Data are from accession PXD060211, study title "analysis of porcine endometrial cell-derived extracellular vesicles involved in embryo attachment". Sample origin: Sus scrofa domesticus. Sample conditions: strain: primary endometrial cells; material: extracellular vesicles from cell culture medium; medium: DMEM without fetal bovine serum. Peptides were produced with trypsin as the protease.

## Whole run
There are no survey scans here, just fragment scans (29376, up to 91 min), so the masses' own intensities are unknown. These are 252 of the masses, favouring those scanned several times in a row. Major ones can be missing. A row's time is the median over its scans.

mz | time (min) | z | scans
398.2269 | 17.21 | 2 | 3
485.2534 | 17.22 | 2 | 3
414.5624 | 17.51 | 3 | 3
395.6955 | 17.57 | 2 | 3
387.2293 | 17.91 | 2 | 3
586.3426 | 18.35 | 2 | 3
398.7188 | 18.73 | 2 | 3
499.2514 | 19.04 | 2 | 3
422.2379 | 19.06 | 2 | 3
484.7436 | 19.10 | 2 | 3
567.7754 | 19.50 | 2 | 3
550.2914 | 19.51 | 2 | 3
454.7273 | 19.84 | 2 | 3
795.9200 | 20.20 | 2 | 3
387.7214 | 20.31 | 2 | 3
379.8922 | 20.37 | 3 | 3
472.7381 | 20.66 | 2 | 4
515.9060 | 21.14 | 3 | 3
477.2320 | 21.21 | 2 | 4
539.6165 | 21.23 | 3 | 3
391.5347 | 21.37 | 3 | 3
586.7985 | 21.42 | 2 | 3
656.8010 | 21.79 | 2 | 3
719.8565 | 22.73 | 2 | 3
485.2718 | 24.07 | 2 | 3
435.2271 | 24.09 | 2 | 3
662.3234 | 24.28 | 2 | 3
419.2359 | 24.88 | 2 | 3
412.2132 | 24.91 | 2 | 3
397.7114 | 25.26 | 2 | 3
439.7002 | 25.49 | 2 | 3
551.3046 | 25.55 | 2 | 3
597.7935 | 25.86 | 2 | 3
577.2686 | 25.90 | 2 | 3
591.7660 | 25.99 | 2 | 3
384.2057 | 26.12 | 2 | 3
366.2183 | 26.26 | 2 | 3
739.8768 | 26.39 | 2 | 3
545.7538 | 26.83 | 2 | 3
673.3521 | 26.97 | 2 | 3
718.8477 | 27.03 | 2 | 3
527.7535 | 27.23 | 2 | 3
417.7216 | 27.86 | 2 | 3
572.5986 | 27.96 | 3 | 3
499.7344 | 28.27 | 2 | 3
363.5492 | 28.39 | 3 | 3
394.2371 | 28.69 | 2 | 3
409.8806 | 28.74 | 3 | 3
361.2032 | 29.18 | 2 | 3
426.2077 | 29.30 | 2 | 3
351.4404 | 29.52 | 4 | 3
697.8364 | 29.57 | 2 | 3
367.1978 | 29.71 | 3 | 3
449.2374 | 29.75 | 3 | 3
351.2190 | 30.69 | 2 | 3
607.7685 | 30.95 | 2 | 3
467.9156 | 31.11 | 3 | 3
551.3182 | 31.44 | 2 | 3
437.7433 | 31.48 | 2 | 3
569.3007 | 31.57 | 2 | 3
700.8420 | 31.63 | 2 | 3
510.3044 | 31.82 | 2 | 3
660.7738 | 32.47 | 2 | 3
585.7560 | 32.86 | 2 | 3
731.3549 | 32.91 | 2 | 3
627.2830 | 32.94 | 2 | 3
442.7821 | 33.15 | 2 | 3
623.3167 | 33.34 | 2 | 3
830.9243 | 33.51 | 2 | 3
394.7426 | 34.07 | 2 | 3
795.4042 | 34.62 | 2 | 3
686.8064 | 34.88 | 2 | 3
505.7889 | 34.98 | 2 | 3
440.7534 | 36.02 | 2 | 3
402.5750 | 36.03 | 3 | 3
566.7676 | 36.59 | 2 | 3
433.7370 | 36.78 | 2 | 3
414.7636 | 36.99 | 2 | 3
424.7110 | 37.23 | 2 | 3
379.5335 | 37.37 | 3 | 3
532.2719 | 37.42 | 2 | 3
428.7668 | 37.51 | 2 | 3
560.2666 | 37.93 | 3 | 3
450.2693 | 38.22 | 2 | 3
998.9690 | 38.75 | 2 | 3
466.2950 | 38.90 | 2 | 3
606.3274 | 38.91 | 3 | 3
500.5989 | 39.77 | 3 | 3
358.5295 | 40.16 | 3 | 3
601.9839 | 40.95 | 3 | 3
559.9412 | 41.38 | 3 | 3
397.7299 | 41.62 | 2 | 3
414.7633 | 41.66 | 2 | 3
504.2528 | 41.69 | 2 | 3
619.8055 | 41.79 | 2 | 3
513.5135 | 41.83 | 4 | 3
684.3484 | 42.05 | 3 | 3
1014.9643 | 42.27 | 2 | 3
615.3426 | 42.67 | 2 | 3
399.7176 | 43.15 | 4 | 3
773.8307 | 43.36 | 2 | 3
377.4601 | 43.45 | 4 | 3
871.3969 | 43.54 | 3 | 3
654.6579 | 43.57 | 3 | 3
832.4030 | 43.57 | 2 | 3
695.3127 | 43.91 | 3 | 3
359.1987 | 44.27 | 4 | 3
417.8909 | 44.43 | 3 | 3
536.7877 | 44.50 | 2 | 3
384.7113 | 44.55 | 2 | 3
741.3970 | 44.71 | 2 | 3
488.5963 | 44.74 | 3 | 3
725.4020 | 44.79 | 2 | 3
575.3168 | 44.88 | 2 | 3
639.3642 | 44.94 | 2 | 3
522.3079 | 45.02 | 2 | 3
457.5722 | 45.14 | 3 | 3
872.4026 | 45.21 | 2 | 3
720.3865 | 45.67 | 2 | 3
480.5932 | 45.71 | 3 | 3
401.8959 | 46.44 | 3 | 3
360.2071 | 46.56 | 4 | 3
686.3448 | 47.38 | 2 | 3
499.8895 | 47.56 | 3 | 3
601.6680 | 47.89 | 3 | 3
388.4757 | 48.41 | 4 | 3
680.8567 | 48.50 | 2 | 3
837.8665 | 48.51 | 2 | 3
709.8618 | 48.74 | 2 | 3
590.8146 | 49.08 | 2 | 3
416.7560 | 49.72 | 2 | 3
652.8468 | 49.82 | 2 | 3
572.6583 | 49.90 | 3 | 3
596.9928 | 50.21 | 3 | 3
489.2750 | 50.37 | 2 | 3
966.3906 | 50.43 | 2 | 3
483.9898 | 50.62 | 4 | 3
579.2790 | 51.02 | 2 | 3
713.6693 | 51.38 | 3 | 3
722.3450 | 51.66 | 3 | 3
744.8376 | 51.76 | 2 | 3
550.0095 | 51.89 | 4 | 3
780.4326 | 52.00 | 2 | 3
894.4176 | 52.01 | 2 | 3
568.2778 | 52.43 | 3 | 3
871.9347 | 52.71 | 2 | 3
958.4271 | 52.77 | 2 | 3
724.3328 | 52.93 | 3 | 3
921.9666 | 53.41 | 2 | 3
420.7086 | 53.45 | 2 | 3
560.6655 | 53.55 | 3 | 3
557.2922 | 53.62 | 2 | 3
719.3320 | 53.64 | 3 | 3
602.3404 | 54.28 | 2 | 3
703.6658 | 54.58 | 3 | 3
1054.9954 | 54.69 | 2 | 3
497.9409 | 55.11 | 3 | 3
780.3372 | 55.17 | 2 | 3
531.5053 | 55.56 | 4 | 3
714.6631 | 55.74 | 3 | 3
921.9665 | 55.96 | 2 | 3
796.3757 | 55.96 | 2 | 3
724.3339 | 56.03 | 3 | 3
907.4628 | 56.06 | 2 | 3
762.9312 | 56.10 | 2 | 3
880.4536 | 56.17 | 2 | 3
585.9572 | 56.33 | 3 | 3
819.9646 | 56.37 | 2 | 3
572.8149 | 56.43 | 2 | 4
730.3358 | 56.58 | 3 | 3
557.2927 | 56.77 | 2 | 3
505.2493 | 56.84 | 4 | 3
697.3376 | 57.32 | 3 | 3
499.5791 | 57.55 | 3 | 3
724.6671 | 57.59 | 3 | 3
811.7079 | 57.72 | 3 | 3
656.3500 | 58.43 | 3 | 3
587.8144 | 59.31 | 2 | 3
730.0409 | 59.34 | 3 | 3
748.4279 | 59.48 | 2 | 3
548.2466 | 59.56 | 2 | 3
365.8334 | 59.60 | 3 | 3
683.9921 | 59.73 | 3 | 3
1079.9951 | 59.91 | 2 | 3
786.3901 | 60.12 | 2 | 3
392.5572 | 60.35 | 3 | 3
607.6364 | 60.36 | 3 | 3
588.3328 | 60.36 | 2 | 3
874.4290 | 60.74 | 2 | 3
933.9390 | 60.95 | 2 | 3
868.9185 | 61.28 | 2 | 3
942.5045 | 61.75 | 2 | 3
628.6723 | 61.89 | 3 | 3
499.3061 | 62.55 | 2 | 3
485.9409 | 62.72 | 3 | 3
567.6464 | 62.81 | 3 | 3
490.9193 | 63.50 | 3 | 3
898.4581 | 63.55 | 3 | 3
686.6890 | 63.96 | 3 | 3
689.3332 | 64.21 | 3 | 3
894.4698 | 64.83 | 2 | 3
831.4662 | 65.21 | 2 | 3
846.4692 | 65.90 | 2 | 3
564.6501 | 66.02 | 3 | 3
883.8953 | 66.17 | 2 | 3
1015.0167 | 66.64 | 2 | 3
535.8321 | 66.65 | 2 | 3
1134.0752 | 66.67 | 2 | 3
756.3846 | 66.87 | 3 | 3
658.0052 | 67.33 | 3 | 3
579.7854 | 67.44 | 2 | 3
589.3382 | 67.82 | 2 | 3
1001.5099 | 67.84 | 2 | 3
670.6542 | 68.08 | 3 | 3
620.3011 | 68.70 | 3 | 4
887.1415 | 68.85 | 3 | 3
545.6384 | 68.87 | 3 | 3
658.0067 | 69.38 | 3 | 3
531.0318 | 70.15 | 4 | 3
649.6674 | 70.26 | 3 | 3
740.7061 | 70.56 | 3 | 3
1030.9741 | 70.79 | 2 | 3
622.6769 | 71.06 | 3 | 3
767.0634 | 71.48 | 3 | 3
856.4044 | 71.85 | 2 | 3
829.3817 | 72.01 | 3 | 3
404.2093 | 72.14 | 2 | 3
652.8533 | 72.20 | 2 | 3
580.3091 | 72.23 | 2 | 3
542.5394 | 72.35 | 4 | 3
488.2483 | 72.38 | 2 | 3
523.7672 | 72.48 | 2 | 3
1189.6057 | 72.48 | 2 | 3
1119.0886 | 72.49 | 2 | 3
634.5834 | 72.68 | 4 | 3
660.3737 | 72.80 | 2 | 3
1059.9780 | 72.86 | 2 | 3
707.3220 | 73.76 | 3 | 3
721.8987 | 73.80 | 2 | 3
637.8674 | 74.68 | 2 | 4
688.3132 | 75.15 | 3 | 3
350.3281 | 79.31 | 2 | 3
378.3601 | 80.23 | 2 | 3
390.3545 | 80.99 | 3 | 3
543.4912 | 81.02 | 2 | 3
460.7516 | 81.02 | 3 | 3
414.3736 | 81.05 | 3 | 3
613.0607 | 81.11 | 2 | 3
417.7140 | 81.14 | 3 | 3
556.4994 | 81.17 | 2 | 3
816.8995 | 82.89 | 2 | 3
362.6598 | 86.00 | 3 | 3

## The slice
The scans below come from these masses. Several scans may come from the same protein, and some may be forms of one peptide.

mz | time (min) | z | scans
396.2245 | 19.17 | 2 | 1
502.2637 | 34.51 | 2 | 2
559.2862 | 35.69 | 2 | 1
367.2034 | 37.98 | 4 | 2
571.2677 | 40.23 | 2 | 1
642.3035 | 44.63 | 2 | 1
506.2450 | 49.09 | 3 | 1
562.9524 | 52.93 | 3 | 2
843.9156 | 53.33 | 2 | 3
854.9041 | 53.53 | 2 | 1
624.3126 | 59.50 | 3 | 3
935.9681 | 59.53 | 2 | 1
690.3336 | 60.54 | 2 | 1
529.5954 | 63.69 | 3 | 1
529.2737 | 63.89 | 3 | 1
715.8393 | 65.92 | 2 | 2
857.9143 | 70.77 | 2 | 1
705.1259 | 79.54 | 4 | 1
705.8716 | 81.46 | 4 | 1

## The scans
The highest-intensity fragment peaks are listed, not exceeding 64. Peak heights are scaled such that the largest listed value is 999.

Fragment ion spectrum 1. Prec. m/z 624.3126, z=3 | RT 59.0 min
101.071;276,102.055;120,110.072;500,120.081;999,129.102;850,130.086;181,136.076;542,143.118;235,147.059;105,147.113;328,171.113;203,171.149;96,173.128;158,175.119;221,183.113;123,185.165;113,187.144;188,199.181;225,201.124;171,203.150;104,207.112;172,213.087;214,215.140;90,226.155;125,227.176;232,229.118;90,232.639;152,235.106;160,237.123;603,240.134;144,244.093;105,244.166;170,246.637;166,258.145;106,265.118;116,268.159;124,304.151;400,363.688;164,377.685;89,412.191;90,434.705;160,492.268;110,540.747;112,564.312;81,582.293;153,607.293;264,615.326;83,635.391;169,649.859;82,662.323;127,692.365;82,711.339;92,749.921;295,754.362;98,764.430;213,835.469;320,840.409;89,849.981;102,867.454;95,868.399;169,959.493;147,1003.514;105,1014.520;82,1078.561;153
Fragment ions: 147.113 -> y1 +K, 564.312 -> y5, 692.365 -> y6 +Q, 1003.514 -> y9 +PDV, 492.268 -> b4, 246.637 -> b4^2, 607.293 -> b5 +D, 304.151 -> b5^2, 754.362 -> b6 +F, 377.685 -> b6^2, 868.399 -> b7 +N, 434.705 -> b7^2, 540.747 -> b9^2 +PD, 129.102 -> y1-18, 130.086 -> y1-17, 258.145 -> y2-17, 840.409 -> a7, 101.071 -> imm. Q, 110.072 -> imm. H, 120.081 -> imm. F
Interpretation: (+27.99)-RLGHDFNPDVQAAFQK (0.80); none of these (0.20)
From: Hemoglobin subunit beta (HBB, P02067) (or a close relative), if the peptide is right

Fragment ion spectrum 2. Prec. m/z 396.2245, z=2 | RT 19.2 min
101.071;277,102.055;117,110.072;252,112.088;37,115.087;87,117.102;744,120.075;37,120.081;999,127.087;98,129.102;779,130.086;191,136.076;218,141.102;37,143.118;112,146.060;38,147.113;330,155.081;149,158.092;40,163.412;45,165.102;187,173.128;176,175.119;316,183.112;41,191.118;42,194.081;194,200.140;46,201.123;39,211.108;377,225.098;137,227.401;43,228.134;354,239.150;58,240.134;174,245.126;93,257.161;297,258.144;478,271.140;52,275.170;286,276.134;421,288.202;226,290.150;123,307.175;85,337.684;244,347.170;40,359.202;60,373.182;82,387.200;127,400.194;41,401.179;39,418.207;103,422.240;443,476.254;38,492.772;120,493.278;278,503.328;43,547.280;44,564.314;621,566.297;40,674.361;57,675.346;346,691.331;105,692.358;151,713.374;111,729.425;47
Fragment ions: 147.113 -> y1 +K, 275.170 -> y2 +Q, 422.240 -> y3 +F, 493.278 -> y4 +A, 564.314 -> y5 +A, 228.134 -> b2 +VQ, 129.102 -> y1-18, 130.086 -> y1-17, 257.161 -> y2-18, 258.144 -> y2-17, 476.254 -> y4-17, 675.346 -> y6-17, 211.108 -> b2-17, 200.140 -> a2, 271.140 -> int(QAA), 276.134 -> int(FQ), 290.150 -> int(AAF), 347.170 -> int(AFQ), 418.207 -> int(QAAF), 101.071 -> imm. Q, 120.081 -> imm. F
Interpretation: VQAAFQK (0.99)
From: Hemoglobin subunit beta (HBB, P02067) (or a close relative)

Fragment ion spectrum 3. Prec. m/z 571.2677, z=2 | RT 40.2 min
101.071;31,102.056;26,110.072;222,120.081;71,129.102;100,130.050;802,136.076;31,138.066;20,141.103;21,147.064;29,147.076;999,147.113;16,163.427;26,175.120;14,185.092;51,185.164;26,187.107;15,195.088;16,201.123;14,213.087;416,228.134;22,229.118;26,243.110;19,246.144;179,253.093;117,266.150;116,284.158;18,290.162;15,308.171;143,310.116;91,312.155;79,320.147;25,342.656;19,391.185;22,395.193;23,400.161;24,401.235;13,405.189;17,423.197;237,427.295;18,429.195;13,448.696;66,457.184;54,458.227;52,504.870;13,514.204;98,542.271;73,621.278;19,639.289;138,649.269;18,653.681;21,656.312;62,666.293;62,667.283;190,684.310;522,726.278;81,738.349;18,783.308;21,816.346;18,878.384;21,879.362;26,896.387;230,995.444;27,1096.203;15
Fragment ions: 147.076 -> y1 +Q, 246.144 -> y2 +V, 458.227 -> y4 +PD, 308.171 -> b3 +LGH, 423.197 -> b4 +D, 684.310 -> b6 +FN, 342.656 -> b6^2, 391.185 -> b7^2 +P, 896.387 -> b8 +D, 448.696 -> b8^2, 995.444 -> b9 +V, 130.050 -> y1-17, 228.134 -> y2-18, 229.118 -> y2-17, 816.346 -> y7-18, 290.162 -> b3-18, 405.189 -> b4-18, 666.293 -> b6-18, 667.283 -> b6-17, 878.384 -> b8-18, 879.362 -> b8-17, 656.312 -> a6, 185.092 -> int(PD-28), 195.088 -> int(GH), 213.087 -> int(PD), 253.093 -> int(HD), 310.116 -> int(GHD), 312.155 -> int(PDV), 400.161 -> int(HDF), 457.184 -> int(GHDF), 514.204 -> int(HDFN), 101.071 -> imm. Q, 110.072 -> imm. H, 120.081 -> imm. F
Interpretation: LGHDFNPDVQ (0.99)
From: Hemoglobin subunit beta (HBB, P02067) (or a close relative)

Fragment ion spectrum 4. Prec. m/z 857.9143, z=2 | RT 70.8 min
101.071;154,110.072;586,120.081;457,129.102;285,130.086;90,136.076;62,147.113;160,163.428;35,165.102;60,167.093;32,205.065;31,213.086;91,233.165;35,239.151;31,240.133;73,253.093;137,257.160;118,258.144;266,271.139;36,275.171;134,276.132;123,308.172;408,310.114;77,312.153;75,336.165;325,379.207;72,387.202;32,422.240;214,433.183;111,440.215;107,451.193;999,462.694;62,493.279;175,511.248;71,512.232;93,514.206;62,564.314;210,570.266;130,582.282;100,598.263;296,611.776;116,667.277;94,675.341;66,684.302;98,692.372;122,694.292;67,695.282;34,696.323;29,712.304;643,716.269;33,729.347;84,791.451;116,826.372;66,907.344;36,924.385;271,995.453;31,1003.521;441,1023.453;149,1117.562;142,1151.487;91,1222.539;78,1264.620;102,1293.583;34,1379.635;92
Against scan 2, this peptide measures about 923.38 Da heavier. The peaks in common include that scan's y1, y2, y3, y4 and y5.
Fragment ions: 147.113 -> y1 +K, 275.171 -> y2 +Q, 422.240 -> y3 +F, 493.279 -> y4 +A, 564.314 -> y5 +A, 692.372 -> y6 +Q, 1003.521 -> y9 +PDV, 1117.562 -> y10 +N, 1264.620 -> y11 +F, 336.165 -> b3 +(+27.99)-LGH, 451.193 -> b4 +D, 598.263 -> b5 +F, 712.304 -> b6 +N, 924.385 -> b8 +PD, 462.694 -> b8^2, 1023.453 -> b9 +V, 512.232 -> b9^2, 1222.539 -> b11 +QA, 611.776 -> b11^2, 1293.583 -> b12 +A, 129.102 -> y1-18, 130.086 -> y1-17, 257.160 -> y2-18, 258.144 -> y2-17, 675.341 -> y6-17, 433.183 -> b4-18, 694.292 -> b6-18, 695.282 -> b6-17, 308.172 -> a3, 570.266 -> a5, 995.453 -> a9, 213.086 -> int(PD), 253.093 -> int(HD), 271.139 -> int(QAA), 276.132 -> int(FQ), 310.114 -> int(GHD), 312.153 -> int(PDV), 440.215 -> int(PDVQ), 511.248 -> int(PDVQA), 514.206 -> int(HDFN), 101.071 -> imm. Q, 110.072 -> imm. H, 120.081 -> imm. F
Interpretation: (+27.99)-LGHDFNPDVQAAFQK (0.80); none of these (0.20)
From: Hemoglobin subunit beta (HBB, P02067) (or a close relative), if the peptide is right

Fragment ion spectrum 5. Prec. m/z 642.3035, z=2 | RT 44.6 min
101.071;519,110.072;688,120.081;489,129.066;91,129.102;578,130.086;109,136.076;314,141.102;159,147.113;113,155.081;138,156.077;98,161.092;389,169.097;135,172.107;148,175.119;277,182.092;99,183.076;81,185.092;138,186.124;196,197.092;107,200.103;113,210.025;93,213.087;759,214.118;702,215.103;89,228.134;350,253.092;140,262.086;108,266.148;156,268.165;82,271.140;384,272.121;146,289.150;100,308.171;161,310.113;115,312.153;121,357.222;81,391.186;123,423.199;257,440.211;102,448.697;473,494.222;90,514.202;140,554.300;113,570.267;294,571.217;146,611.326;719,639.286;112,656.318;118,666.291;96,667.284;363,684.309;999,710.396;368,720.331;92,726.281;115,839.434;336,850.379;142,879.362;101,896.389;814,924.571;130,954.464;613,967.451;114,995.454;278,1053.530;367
Compared with scan 3, the neutral mass is about 142.07 Da heavier. The peaks in common include that scan's b3, b4, b6, b7^2, b8, b8^2 and b9. Moved by the same mass: that scan's y1 to 289.150 (y3 here).
Fragment ions: 161.092 -> y2 +AA, 289.150 -> y3 +Q, 308.171 -> b3 +LGH, 423.199 -> b4 +D, 570.267 -> b5 +F, 684.309 -> b6 +N, 391.186 -> b7^2 +P, 896.389 -> b8 +D, 448.697 -> b8^2, 995.454 -> b9 +V, 271.140 -> y3-18, 272.121 -> y3-17, 667.284 -> b6-17, 879.362 -> b8-17, 656.318 -> a6, 310.113 -> int(GHD), 312.153 -> int(PDV), 440.211 -> int(PDVQ), 514.202 -> int(HDFN), 101.071 -> imm. Q, 110.072 -> imm. H, 120.081 -> imm. F
Interpretation: LGHDFNPDVQAA (0.99)
From: Hemoglobin subunit beta (HBB, P02067) (or a close relative)

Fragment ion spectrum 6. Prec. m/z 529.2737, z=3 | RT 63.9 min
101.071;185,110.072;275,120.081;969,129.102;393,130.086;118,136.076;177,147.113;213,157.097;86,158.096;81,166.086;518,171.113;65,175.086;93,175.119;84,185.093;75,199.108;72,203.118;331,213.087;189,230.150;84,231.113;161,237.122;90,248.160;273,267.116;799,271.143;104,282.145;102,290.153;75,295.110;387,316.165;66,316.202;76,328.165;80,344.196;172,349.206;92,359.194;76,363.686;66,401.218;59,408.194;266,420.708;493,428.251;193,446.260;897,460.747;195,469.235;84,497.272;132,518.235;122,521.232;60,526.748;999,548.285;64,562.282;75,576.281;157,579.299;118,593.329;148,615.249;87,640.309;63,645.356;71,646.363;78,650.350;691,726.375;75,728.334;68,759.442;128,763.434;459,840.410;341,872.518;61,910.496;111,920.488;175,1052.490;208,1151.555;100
Fragment ions: 166.086 -> y1 +F, 237.122 -> y2 +A, 579.299 -> b5, 290.153 -> b5^2, 363.686 -> b6^2 +F, 840.410 -> b7 +N, 420.708 -> b7^2, 469.235 -> b8^2 +P, 446.260 -> b4-18, 101.071 -> imm. Q, 110.072 -> imm. H, 120.081 -> imm. F
Interpretation: RLGHDFNPNVQAAF (0.60); none of these (0.40)
From: Hemoglobin subunit beta (HBB, P02067) (or a close relative), if the peptide is right

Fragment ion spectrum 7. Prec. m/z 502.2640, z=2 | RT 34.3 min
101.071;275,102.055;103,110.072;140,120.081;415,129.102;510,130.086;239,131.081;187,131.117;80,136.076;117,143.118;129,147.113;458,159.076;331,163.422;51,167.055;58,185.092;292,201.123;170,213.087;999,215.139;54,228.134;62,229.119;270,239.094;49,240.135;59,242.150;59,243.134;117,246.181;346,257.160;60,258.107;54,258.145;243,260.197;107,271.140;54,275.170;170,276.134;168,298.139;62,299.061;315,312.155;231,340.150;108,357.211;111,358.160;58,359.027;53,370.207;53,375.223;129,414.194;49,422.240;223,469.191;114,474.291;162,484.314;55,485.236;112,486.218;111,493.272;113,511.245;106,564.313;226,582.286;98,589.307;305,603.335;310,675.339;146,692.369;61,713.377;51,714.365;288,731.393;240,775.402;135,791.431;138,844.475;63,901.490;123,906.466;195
Relative to scan 2, the neutral mass is about 212.08 Da heavier. Shared peaks include scan 2's y1, y2, y3, y4 and y5.
Fragment ions: 147.113 -> y1 +K, 275.170 -> y2 +Q, 422.240 -> y3 +F, 493.272 -> y4 +A, 564.313 -> y5 +A, 692.369 -> y6 +Q, 791.431 -> y7 +V, 906.466 -> y8 +D, 213.087 -> b2 +PD, 312.155 -> b3 +V, 511.245 -> b5 +QA, 582.286 -> b6 +A, 129.102 -> y1-18, 130.086 -> y1-17, 257.160 -> y2-18, 258.145 -> y2-17, 675.339 -> y6-17, 185.092 -> a2, 271.140 -> int(QAA), 370.207 -> int(VQAA), 414.194 -> int(DVQA), 101.071 -> imm. Q, 120.081 -> imm. F
Interpretation: PDVQAAFQK (0.99)
From: Hemoglobin subunit beta (HBB, P02067) (or a close relative)

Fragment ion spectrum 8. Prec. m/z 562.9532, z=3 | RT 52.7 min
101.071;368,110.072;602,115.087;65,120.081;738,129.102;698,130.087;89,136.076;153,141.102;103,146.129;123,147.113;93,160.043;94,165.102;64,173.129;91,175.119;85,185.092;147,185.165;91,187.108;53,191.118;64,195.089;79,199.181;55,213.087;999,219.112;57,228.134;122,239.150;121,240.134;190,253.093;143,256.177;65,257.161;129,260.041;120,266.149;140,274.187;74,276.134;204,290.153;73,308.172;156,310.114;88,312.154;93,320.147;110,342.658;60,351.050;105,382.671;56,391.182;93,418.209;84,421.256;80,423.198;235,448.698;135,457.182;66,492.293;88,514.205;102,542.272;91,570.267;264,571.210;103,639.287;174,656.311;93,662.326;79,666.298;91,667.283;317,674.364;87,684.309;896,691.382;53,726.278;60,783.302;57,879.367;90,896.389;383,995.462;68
Fragment ions: 147.113 -> y1 +K, 308.172 -> b3 +LGH, 423.198 -> b4 +D, 570.267 -> b5 +F, 684.309 -> b6 +N, 342.658 -> b6^2, 391.182 -> b7^2 +P, 896.389 -> b8 +N(+0.98), 448.698 -> b8^2, 995.462 -> b9 +V, 129.102 -> y1-18, 130.087 -> y1-17, 257.161 -> y2-18, 666.298 -> b6-18, 667.283 -> b6-17, 382.671 -> b7-17^2, 879.367 -> b8-17, 542.272 -> a5, 656.311 -> a6, 185.092 -> int(PN(+0.98)-28), 191.118 -> int(AF-28), 195.089 -> int(GH), 213.087 -> int(PN(+0.98)), 219.112 -> int(AF), 228.134 -> int(VQ), 253.093 -> int(HD), 276.134 -> int(FQ), 310.114 -> int(GHD), 312.154 -> int(PN(+0.98)V), 418.209 -> int(QAAF), 457.182 -> int(GHDF), 514.205 -> int(HDFN), 101.071 -> imm. Q, 110.072 -> imm. H, 120.081 -> imm. F
Interpretation: LGHDFNPN(+0.98)VQAAFQK (0.80); LGHDFNPNVQAAFQK at M+1 (0.10)
The 1 Da shift has two readings: isotope or deamidation.
From: Hemoglobin subunit beta (HBB, P02067) (or a close relative)

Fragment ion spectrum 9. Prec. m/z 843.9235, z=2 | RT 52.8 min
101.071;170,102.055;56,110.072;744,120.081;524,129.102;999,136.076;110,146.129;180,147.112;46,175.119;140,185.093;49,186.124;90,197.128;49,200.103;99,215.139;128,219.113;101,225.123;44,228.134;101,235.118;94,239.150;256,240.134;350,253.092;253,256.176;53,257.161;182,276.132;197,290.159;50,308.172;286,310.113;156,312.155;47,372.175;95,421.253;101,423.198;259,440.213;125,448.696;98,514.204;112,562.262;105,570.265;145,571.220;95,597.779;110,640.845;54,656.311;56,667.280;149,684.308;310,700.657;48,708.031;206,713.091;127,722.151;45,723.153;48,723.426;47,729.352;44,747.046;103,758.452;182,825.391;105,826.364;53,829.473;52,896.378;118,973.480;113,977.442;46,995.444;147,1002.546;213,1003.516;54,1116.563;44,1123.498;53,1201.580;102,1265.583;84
Relative to scan 5, this peptide measures about 403.24 Da heavier. The peaks in common include that scan's b3, b4, b5, b6, b8, b8^2 and b9.
Fragment ions: 147.112 -> y1 +K, 1003.516 -> y9, 308.172 -> b3 +LGH, 423.198 -> b4 +D, 570.265 -> b5 +F, 684.308 -> b6 +N, 896.378 -> b8 +PD, 448.696 -> b8^2, 995.444 -> b9 +V, 1123.498 -> b10 +Q, 562.262 -> b10^2, 597.779 -> b11^2 +A, 1265.583 -> b12 +A, 129.102 -> y1-18, 257.161 -> y2-18, 290.159 -> b3-18, 667.280 -> b6-17, 977.442 -> b9-18, 656.311 -> a6, 310.113 -> int(GHD), 312.155 -> int(PDV), 440.213 -> int(PDVQ), 514.204 -> int(HDFN), 101.071 -> imm. Q, 110.072 -> imm. H, 120.081 -> imm. F
Interpretation: LGHDFNPDVQAAFQK (0.90)
From: Hemoglobin subunit beta (HBB, P02067) (or a close relative)

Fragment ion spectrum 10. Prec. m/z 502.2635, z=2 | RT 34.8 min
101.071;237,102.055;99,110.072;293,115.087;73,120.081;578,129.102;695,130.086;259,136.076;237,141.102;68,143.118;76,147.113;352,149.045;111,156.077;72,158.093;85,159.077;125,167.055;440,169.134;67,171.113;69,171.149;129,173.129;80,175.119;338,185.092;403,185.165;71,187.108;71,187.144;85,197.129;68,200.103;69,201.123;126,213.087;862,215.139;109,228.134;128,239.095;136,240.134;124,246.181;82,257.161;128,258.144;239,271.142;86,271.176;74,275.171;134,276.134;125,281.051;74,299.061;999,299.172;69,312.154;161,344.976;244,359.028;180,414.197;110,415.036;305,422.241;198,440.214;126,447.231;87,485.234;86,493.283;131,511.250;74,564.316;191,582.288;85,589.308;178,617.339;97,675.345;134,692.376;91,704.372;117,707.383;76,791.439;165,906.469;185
Same precursor as scan 7. Shared peaks include scan 7's y1, y2, y3, y4, y5, y6, y7 and y8.
Fragment ions: 147.113 -> y1 +K, 275.171 -> y2 +Q, 422.241 -> y3 +F, 493.283 -> y4 +A, 564.316 -> y5 +A, 692.376 -> y6 +Q, 791.439 -> y7 +V, 906.469 -> y8 +D, 213.087 -> b2 +PD, 312.154 -> b3 +V, 440.214 -> b4 +Q, 511.250 -> b5 +A, 582.288 -> b6 +A, 129.102 -> y1-18, 130.086 -> y1-17, 257.161 -> y2-18, 258.144 -> y2-17, 675.345 -> y6-17, 185.092 -> a2, 271.142 -> int(QAA), 299.172 -> int(VQA), 414.197 -> int(DVQA), 101.071 -> imm. Q, 120.081 -> imm. F
Interpretation: PDVQAAFQK (0.99)
From: Hemoglobin subunit beta (HBB, P02067) (or a close relative)

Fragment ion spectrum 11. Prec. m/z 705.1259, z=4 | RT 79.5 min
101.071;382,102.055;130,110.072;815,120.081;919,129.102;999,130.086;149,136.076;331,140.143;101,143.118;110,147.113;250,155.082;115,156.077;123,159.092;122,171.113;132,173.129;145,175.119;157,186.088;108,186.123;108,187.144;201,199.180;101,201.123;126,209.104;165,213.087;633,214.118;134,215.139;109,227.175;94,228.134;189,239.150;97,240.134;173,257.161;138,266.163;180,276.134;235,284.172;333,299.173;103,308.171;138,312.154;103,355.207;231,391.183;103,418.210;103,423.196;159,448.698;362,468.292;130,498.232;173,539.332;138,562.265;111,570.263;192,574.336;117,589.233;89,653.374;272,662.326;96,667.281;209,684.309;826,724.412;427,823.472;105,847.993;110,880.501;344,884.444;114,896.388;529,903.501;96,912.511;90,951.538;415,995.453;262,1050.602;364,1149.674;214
Against scan 9, this peptide measures about 1130.64 Da heavier. The peaks in common include scan 9's b4, b5, b6, b8, b8^2, b9, b10^2 and y1.
Fragment ions: 147.113 -> y1 +K, 284.172 -> y2 +H, 355.207 -> y3 +A, 468.292 -> y4 +L, 539.332 -> y5 +A, 653.374 -> y6 +N, 724.412 -> y7 +A, 823.472 -> y8 +V, 880.501 -> y9 +G, 951.538 -> y10 +A, 1050.602 -> y11 +V, 1149.674 -> y12 +V, 847.993 -> y17^2, 171.113 -> b2 +LG, 308.171 -> b3 +H, 423.196 -> b4 +D, 570.263 -> b5 +F, 684.309 -> b6 +N, 391.183 -> b7^2 +P, 896.388 -> b8 +D, 448.698 -> b8^2, 995.453 -> b9 +V, 498.232 -> b9^2, 562.265 -> b10^2 +Q, 884.444 -> b16^2, 129.102 -> y1-18, 130.086 -> y1-17, 266.163 -> y2-18, 903.501 -> y18-17^2, 667.281 -> b6-17, 143.118 -> a2, 186.088 -> int(AN), 209.104 -> int(AH), 213.087 -> int(PD), 228.134 -> int(VQ), 257.161 -> int(QK), 276.134 -> int(FQ), 299.173 -> int(VQA), 312.154 -> int(PDV), 418.210 -> int(QAAF), 101.071 -> imm. Q, 110.072 -> imm. H, 120.081 -> imm. F
Interpretation: LGHDFNPDVQAAFQKVVAGVANALAHK (0.99)
From: Hemoglobin subunit beta (HBB, P02067) (or a close relative)

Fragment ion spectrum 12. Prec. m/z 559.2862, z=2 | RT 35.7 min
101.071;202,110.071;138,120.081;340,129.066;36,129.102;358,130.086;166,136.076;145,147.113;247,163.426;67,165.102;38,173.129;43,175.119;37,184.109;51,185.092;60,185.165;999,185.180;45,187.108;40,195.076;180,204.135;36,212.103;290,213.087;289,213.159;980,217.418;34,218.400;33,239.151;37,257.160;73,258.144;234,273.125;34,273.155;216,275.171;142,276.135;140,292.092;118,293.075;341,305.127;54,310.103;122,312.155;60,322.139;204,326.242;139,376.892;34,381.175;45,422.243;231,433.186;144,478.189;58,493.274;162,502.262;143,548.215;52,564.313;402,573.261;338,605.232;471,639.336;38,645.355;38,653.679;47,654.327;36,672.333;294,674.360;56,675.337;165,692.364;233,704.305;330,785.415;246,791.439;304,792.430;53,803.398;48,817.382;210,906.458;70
Relative to scan 7, the neutral mass is about 114.04 Da heavier. Shared peaks include that scan's y1, y2, y3, y4, y5, y6, y7 and y8.
Fragment ions: 147.113 -> y1 +K, 275.171 -> y2 +Q, 422.243 -> y3 +F, 493.274 -> y4 +A, 564.313 -> y5 +A, 692.364 -> y6 +Q, 791.439 -> y7 +V, 906.458 -> y8 +D, 502.262 -> y9^2 +P, 212.103 -> b2 +NP, 129.102 -> y1-18, 130.086 -> y1-17, 257.160 -> y2-18, 258.144 -> y2-17, 675.337 -> y6-17, 195.076 -> b2-17, 310.103 -> b3-17, 184.109 -> a2, 312.155 -> int(PDV), 101.071 -> imm. Q, 120.081 -> imm. F
Interpretation: NPDVQAAFQK (0.99)
From: Hemoglobin subunit beta (HBB, P02067) (or a close relative)

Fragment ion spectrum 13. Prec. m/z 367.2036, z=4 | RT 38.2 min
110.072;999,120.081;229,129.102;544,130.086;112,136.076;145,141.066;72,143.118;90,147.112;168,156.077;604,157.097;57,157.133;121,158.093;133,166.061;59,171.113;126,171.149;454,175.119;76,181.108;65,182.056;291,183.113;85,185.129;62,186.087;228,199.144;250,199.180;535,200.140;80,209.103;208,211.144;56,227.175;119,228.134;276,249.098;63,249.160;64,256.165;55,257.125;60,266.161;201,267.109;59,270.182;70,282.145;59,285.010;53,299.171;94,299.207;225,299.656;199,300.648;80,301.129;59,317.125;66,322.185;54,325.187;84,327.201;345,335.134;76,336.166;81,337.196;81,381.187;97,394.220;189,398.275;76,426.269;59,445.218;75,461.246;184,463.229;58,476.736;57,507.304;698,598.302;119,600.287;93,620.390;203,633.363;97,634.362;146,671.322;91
Fragment ions: 335.134 -> y2 +YH(+15.99), 463.229 -> y3 +K, 600.287 -> y4 +H, 300.648 -> y4^2, 671.322 -> y5 +A, 336.166 -> y5^2, 199.144 -> b2 +VV, 270.182 -> b3 +A, 327.201 -> b4 +G, 426.269 -> b5 +V, 317.125 -> y2-18, 445.218 -> y3-18, 476.736 -> y8-17^2, 171.149 -> a2, 299.207 -> a4, 398.275 -> a5, 228.134 -> int(VAG), 256.165 -> int(ALA), 257.125 -> int(ANA), 299.171 -> int(NAL), 322.185 -> int(LAH), 337.196 -> int(AHK), 110.072 -> imm. H, 136.076 -> imm. Y
Interpretation: VVAGVANALAHKYH(+15.99) (0.45); none of these (0.55)
From: Hemoglobin subunit beta (HBB, P02067) (or a close relative), if the peptide is right

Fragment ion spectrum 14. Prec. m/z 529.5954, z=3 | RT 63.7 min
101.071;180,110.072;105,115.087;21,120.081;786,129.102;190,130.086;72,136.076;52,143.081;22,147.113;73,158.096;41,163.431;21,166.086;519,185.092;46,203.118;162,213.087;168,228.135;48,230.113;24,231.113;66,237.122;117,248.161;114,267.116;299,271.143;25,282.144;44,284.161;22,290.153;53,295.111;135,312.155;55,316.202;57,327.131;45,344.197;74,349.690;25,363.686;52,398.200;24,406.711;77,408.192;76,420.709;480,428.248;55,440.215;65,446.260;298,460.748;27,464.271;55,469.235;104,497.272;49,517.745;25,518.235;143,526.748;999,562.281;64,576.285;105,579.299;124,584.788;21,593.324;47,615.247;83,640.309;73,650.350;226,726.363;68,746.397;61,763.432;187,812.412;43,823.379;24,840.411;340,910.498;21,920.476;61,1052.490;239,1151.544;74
Fragment ions: 166.086 -> y1 +F, 237.122 -> y2 +A, 464.271 -> b4, 579.299 -> b5 +D, 290.153 -> b5^2, 726.363 -> b6 +F, 363.686 -> b6^2, 840.411 -> b7 +N, 420.709 -> b7^2, 469.235 -> b8^2 +P, 1052.490 -> b9 +D, 526.748 -> b9^2, 576.285 -> b10^2 +V, 640.309 -> b11^2 +Q, 446.260 -> b4-18, 823.379 -> b7-17, 517.745 -> b9-18^2, 518.235 -> b9-17^2, 812.412 -> a7, 115.087 -> int(AA-28), 143.081 -> int(AA), 185.092 -> int(PD-28), 213.087 -> int(PD), 228.135 -> int(VQ), 312.155 -> int(PDV), 327.131 -> int(NPD), 440.215 -> int(PDVQ), 101.071 -> imm. Q, 110.072 -> imm. H, 120.081 -> imm. F
Interpretation: RLGHDFNPDVQAAF (0.99)
From: Hemoglobin subunit beta (HBB, P02067) (or a close relative)

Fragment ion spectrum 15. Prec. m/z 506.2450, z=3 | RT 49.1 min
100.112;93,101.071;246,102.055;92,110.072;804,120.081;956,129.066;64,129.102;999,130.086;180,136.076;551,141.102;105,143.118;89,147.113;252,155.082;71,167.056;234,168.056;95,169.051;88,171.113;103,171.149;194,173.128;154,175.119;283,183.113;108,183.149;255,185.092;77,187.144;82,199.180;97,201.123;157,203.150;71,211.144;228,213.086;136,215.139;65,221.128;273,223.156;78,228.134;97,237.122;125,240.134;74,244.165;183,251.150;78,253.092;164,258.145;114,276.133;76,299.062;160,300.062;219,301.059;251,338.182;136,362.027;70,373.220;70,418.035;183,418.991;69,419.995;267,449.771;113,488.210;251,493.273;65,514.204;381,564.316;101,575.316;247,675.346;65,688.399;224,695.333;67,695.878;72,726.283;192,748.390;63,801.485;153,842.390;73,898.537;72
Compared with scan 12, this peptide measures about 399.16 Da heavier. Recurring here: scan 12's y1, y4 and y5.
Fragment ions: 147.113 -> y1 +K, 493.273 -> y4 +AFQ, 564.316 -> y5 +A, 253.092 -> b2 +HD, 514.204 -> b4 +FN, 726.283 -> b6 +PD, 129.102 -> y1-18, 130.086 -> y1-17, 258.145 -> y2-17, 675.346 -> y6-17, 101.071 -> imm. Q, 110.072 -> imm. H, 120.081 -> imm. F
Interpretation: HDFNPDVQAAFQK (0.99)
From: Hemoglobin subunit beta (HBB, P02067) (or a close relative)

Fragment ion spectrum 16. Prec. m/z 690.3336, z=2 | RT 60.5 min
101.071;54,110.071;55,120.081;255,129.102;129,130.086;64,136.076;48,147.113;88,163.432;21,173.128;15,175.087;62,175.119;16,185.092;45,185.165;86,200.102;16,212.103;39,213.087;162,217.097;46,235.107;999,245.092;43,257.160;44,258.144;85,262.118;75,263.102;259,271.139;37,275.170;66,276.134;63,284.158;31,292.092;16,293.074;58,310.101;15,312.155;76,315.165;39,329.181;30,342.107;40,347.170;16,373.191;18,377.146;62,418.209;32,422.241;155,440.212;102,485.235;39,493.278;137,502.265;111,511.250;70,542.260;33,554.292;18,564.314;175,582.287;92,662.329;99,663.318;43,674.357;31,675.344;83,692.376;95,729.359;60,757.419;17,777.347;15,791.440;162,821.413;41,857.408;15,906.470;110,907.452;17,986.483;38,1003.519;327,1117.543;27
Against scan 15, the neutral mass is about 137.06 Da lighter. Recurring here: that scan's y1, y4 and y5. Shifted by that mass: that scan's b4 to 377.146 (b3 here).
Fragment ions: 147.113 -> y1 +K, 275.170 -> y2 +Q, 422.241 -> y3 +F, 493.278 -> y4 +A, 564.314 -> y5 +A, 692.376 -> y6 +Q, 791.440 -> y7 +V, 906.470 -> y8 +D, 1003.519 -> y9 +P, 502.265 -> y9^2, 263.102 -> b2 +DF, 377.146 -> b3 +N, 129.102 -> y1-18, 130.086 -> y1-17, 257.160 -> y2-18, 258.144 -> y2-17, 675.344 -> y6-17, 986.483 -> y9-17, 245.092 -> b2-18, 235.107 -> a2, 185.092 -> int(PD-28), 200.102 -> int(QA), 212.103 -> int(NP), 213.087 -> int(PD), 262.118 -> int(FN), 271.139 -> int(QAA), 276.134 -> int(FQ), 312.155 -> int(PDV), 347.170 -> int(AFQ), 418.209 -> int(QAAF), 440.212 -> int(PDVQ), 511.250 -> int(PDVQA), 582.287 -> int(PDVQAA), 101.071 -> imm. Q, 120.081 -> imm. F
Interpretation: DFNPDVQAAFQK (0.99)
From: Hemoglobin subunit beta (HBB, P02067) (or a close relative)

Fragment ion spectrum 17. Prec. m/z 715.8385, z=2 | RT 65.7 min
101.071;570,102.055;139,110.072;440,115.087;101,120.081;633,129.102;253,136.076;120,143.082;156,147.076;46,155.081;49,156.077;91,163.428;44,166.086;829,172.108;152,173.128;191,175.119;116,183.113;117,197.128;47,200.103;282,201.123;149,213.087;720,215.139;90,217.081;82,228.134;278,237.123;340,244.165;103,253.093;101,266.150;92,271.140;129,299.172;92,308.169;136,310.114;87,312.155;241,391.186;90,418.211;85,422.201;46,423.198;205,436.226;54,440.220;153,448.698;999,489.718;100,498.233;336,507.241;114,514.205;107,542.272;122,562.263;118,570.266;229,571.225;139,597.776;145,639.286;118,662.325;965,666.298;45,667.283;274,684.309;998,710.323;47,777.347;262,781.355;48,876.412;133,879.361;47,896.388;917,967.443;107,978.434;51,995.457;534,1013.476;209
Against scan 5, this peptide measures about 147.07 Da heavier. Shared peaks include scan 5's b3, b4, b5, b6, b7^2, b8, b8^2 and b9.
Fragment ions: 166.086 -> y1 +F, 237.123 -> y2 +A, 308.169 -> b3 +LGH, 423.198 -> b4 +D, 570.266 -> b5 +F, 684.309 -> b6 +N, 781.355 -> b7 +P, 391.186 -> b7^2, 896.388 -> b8 +D, 448.698 -> b8^2, 995.457 -> b9 +V, 498.233 -> b9^2, 562.263 -> b10^2 +Q, 597.776 -> b11^2 +A, 418.211 -> y4-18, 666.298 -> b6-18, 667.283 -> b6-17, 879.361 -> b8-17, 978.434 -> b9-17, 489.718 -> b9-17^2, 542.272 -> a5, 115.087 -> int(AA-28), 143.082 -> int(AA), 172.108 -> int(QA-28), 200.103 -> int(QA), 213.087 -> int(PD), 228.134 -> int(VQ), 253.093 -> int(HD), 271.140 -> int(QAA), 299.172 -> int(VQA), 310.114 -> int(GHD), 312.155 -> int(PDV), 514.205 -> int(HDFN), 101.071 -> imm. Q, 110.072 -> imm. H, 120.081 -> imm. F
Interpretation: LGHDFNPDVQAAF (0.99)
From: Hemoglobin subunit beta (HBB, P02067) (or a close relative)

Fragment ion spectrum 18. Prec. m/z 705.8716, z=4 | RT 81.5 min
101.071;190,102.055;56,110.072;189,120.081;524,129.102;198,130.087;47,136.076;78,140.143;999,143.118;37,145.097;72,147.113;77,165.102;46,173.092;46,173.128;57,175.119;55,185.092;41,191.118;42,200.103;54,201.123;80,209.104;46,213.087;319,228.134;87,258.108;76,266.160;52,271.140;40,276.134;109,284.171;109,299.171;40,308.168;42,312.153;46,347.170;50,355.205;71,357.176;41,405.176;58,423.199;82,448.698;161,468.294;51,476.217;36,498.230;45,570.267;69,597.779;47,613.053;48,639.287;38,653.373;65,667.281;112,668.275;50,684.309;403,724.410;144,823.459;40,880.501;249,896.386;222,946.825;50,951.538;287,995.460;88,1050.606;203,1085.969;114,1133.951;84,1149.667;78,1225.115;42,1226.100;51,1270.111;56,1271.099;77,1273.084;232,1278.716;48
Fragment ions: 147.113 -> y1 +K, 284.171 -> y2 +H, 355.205 -> y3 +A, 468.294 -> y4 +L, 653.373 -> y6 +NA, 724.410 -> y7 +A, 880.501 -> y9 +GV, 951.538 -> y10 +A, 1050.606 -> y11 +V, 1149.667 -> y12 +V, 308.168 -> b3 +LGH, 423.199 -> b4 +D, 570.267 -> b5 +F, 684.309 -> b6 +N, 896.386 -> b8 +PD, 448.698 -> b8^2, 995.460 -> b9 +V, 498.230 -> b9^2, 597.779 -> b11^2 +QA, 129.102 -> y1-18, 130.087 -> y1-17, 266.160 -> y2-18, 667.281 -> b6-17, 143.118 -> a2, 185.092 -> int(PD-28), 200.103 -> int(QA), 209.104 -> int(AH), 213.087 -> int(PD), 228.134 -> int(VQ), 271.140 -> int(QAA), 299.171 -> int(VQA), 312.153 -> int(PDV), 101.071 -> imm. Q, 110.072 -> imm. H, 120.081 -> imm. F
Interpretation: LGHDFNPDVQAAFQ(+0.98)KVVAGVANALAHK at M+2 (0.60); LGHDFNPDVQAAFQKVVAGVANALAHK at M+3 (0.20); none of these (0.20)
The 1 Da shift has two readings: isotope or deamidation.
From: Hemoglobin subunit beta (HBB, P02067) (or a close relative)

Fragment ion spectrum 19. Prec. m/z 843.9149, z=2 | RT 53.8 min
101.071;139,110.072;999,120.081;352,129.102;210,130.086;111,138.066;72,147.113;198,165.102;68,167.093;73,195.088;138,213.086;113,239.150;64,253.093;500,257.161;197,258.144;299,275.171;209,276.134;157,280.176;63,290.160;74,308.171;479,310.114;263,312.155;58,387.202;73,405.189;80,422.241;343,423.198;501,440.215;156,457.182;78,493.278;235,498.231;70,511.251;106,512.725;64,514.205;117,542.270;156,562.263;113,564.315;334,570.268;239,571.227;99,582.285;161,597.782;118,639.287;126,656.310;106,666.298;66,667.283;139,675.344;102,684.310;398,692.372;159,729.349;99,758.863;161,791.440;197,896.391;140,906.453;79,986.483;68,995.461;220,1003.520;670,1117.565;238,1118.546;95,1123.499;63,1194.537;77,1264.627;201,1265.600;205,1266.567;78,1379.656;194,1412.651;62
The same precursor as scan 9. The peaks in common include scan 9's b6, b8, b9, b10^2, b11^2, b12, y1 and y9.
Fragment ions: 147.113 -> y1 +K, 275.171 -> y2 +Q, 422.241 -> y3 +F, 493.278 -> y4 +A, 564.315 -> y5 +A, 692.372 -> y6 +Q, 791.440 -> y7 +V, 1003.520 -> y9 +PD, 1117.565 -> y10 +N, 1264.627 -> y11 +F, 1379.656 -> y12 +D, 758.863 -> y13^2 +H, 308.171 -> b3 +LGH, 423.198 -> b4 +D, 570.268 -> b5 +F, 684.310 -> b6 +N, 896.391 -> b8 +PD, 995.461 -> b9 +V, 498.231 -> b9^2, 562.263 -> b10^2 +Q, 597.782 -> b11^2 +A, 1265.600 -> b12 +A, 1412.651 -> b13 +F, 129.102 -> y1-18, 130.086 -> y1-17, 257.161 -> y2-18, 258.144 -> y2-17, 675.344 -> y6-17, 986.483 -> y9-17, 290.160 -> b3-18, 405.189 -> b4-18, 666.298 -> b6-18, 667.283 -> b6-17, 280.176 -> a3, 542.270 -> a5, 167.093 -> int(GH-28), 195.088 -> int(GH), 213.086 -> int(PD), 253.093 -> int(HD), 276.134 -> int(FQ), 310.114 -> int(GHD), 312.155 -> int(PDV), 440.215 -> int(PDVQ), 457.182 -> int(GHDF), 511.251 -> int(PDVQA), 514.205 -> int(HDFN), 582.285 -> int(PDVQAA), 101.071 -> imm. Q, 110.072 -> imm. H, 120.081 -> imm. F
Interpretation: LGHDFNPDVQAAFQK (0.99)
From: Hemoglobin subunit beta (HBB, P02067) (or a close relative)

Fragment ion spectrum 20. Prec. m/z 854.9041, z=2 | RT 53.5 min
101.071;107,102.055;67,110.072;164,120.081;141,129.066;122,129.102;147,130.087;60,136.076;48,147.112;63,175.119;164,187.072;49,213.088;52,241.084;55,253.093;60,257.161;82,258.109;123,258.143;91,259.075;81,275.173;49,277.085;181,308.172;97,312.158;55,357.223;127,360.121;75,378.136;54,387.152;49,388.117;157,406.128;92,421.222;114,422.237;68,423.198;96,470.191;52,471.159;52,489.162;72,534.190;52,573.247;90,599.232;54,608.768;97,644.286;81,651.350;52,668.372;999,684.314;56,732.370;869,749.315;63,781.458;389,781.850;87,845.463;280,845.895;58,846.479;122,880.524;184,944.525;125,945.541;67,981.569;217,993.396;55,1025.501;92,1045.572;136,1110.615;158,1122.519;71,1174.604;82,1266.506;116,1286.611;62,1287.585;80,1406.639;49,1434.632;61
Against scan 9, the neutral mass is about 21.96 Da heavier. The peaks in common include that scan's b3, b4, b6 and y1. Moved by the same mass, divided by the ion's charge: that scan's b10^2 to 573.247, b11^2 to 608.768, y9 to 1025.501.
Fragment ions: 147.112 -> y1 +K, 275.173 -> y2 +Q, 422.237 -> y3 +F, 1025.501 -> y9, 1286.611 -> y11 +FN, 308.172 -> b3 +LGH, 423.198 -> b4 +D, 684.314 -> b6 +FN, 573.247 -> b10^2, 608.768 -> b11^2 +A, 1287.585 -> b12 +A, 644.286 -> b12^2, 1434.632 -> b13 +F, 781.850 -> b14^2 +Q, 129.102 -> y1-18, 130.087 -> y1-17, 257.161 -> y2-18, 258.143 -> y2-17, 1122.519 -> y10-17, 1406.639 -> a13, 845.895 -> p-18^2, 101.071 -> imm. Q, 110.072 -> imm. H, 120.081 -> imm. F
Interpretation: LGHDFNPDVQAAFQK + a sodium ion in place of a proton (+21.982 Da) (site open) (0.90)
From: Hemoglobin subunit beta (HBB, P02067) (or a close relative)

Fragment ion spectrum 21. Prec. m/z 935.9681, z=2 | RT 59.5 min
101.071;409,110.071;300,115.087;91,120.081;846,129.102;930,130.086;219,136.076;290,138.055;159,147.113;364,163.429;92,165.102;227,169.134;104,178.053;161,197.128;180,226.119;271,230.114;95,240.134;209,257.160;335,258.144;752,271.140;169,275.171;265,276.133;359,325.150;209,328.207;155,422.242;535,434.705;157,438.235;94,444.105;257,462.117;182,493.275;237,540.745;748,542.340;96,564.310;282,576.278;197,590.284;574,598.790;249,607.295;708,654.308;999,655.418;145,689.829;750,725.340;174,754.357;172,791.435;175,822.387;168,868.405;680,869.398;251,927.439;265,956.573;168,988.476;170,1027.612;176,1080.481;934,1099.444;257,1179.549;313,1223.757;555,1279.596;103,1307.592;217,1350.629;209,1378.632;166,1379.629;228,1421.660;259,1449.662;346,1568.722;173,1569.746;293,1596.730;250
Fragment ions: 147.113 -> y1 +K, 275.171 -> y2 +Q, 422.242 -> y3 +F, 493.275 -> y4 +A, 564.310 -> y5 +A, 791.435 -> y7 +VQ, 607.295 -> b5, 754.357 -> b6 +F, 868.405 -> b7 +N, 1080.481 -> b9 +PD, 540.745 -> b9^2, 1179.549 -> b10 +V, 590.284 -> b10^2, 1307.592 -> b11 +Q, 654.308 -> b11^2, 1378.632 -> b12 +A, 689.829 -> b12^2, 1449.662 -> b13 +A, 725.340 -> b13^2, 1596.730 -> b14 +F, 129.102 -> y1-18, 130.086 -> y1-17, 257.160 -> y2-18, 258.144 -> y2-17, 927.439 -> p-17^2, 271.140 -> int(QAA), 276.133 -> int(FQ), 101.071 -> imm. Q, 110.071 -> imm. H, 120.081 -> imm. F, 1379.629 -> b12 isotope
Interpretation: (+27.99)-RLGHDFNPDVQAAFQK (0.25); none of these (0.75)
From: Hemoglobin subunit beta (HBB, P02067) (or a close relative), if the peptide is right

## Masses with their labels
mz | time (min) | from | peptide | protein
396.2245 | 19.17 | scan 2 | VQAAFQK | HBB (or a close relative)
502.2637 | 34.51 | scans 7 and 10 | PDVQAAFQK | HBB (or a close relative)
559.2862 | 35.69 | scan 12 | NPDVQAAFQK | HBB (or a close relative)
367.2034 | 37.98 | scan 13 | VVAGVANALAHKYH(+15.99) (only a guess) | HBB (or a close relative), if the peptide is right
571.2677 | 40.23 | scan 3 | LGHDFNPDVQ | HBB (or a close relative)
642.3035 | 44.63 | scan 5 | LGHDFNPDVQAA | HBB (or a close relative)
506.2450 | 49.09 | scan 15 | HDFNPDVQAAFQK | HBB (or a close relative)
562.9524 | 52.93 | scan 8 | LGHDFNPN(+0.98)VQAAFQK (uncertain) | HBB (or a close relative)
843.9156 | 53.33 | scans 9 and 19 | LGHDFNPDVQAAFQK | HBB (or a close relative)
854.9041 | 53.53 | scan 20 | LGHDFNPDVQAAFQK + a sodium ion in place of a proton (+21.982 Da) (site open) | HBB (or a close relative)
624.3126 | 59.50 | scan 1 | (+27.99)-RLGHDFNPDVQAAFQK (uncertain) | HBB (or a close relative), if the peptide is right
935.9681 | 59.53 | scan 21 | (+27.99)-RLGHDFNPDVQAAFQK (only a guess) | HBB (or a close relative), if the peptide is right
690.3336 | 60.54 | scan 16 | DFNPDVQAAFQK | HBB (or a close relative)
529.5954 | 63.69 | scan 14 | RLGHDFNPDVQAAF | HBB (or a close relative)
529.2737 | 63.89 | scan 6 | RLGHDFNPNVQAAF (uncertain) | HBB (or a close relative), if the peptide is right
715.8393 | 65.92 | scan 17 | LGHDFNPDVQAAF | HBB (or a close relative)
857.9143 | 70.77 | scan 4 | (+27.99)-LGHDFNPDVQAAFQK (uncertain) | HBB (or a close relative), if the peptide is right
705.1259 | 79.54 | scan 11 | LGHDFNPDVQAAFQKVVAGVANALAHK | HBB (or a close relative)
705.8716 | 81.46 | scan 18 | LGHDFNPDVQAAFQ(+0.98)KVVAGVANALAHK at M+2 (uncertain) | HBB (or a close relative)

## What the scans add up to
- Scans 2, 3, 5, 7, 8, 9, 10, 11, 12, 14, 15, 16, 17, 18, 19 and 20: 12 peptides of Hemoglobin subunit beta (HBB, P02067). These scans cover residues 118-145 of its 147 residues. 10 of the peptides could also come from a close relative. Scans 1, 4, 6, 13 and 21 may belong here too.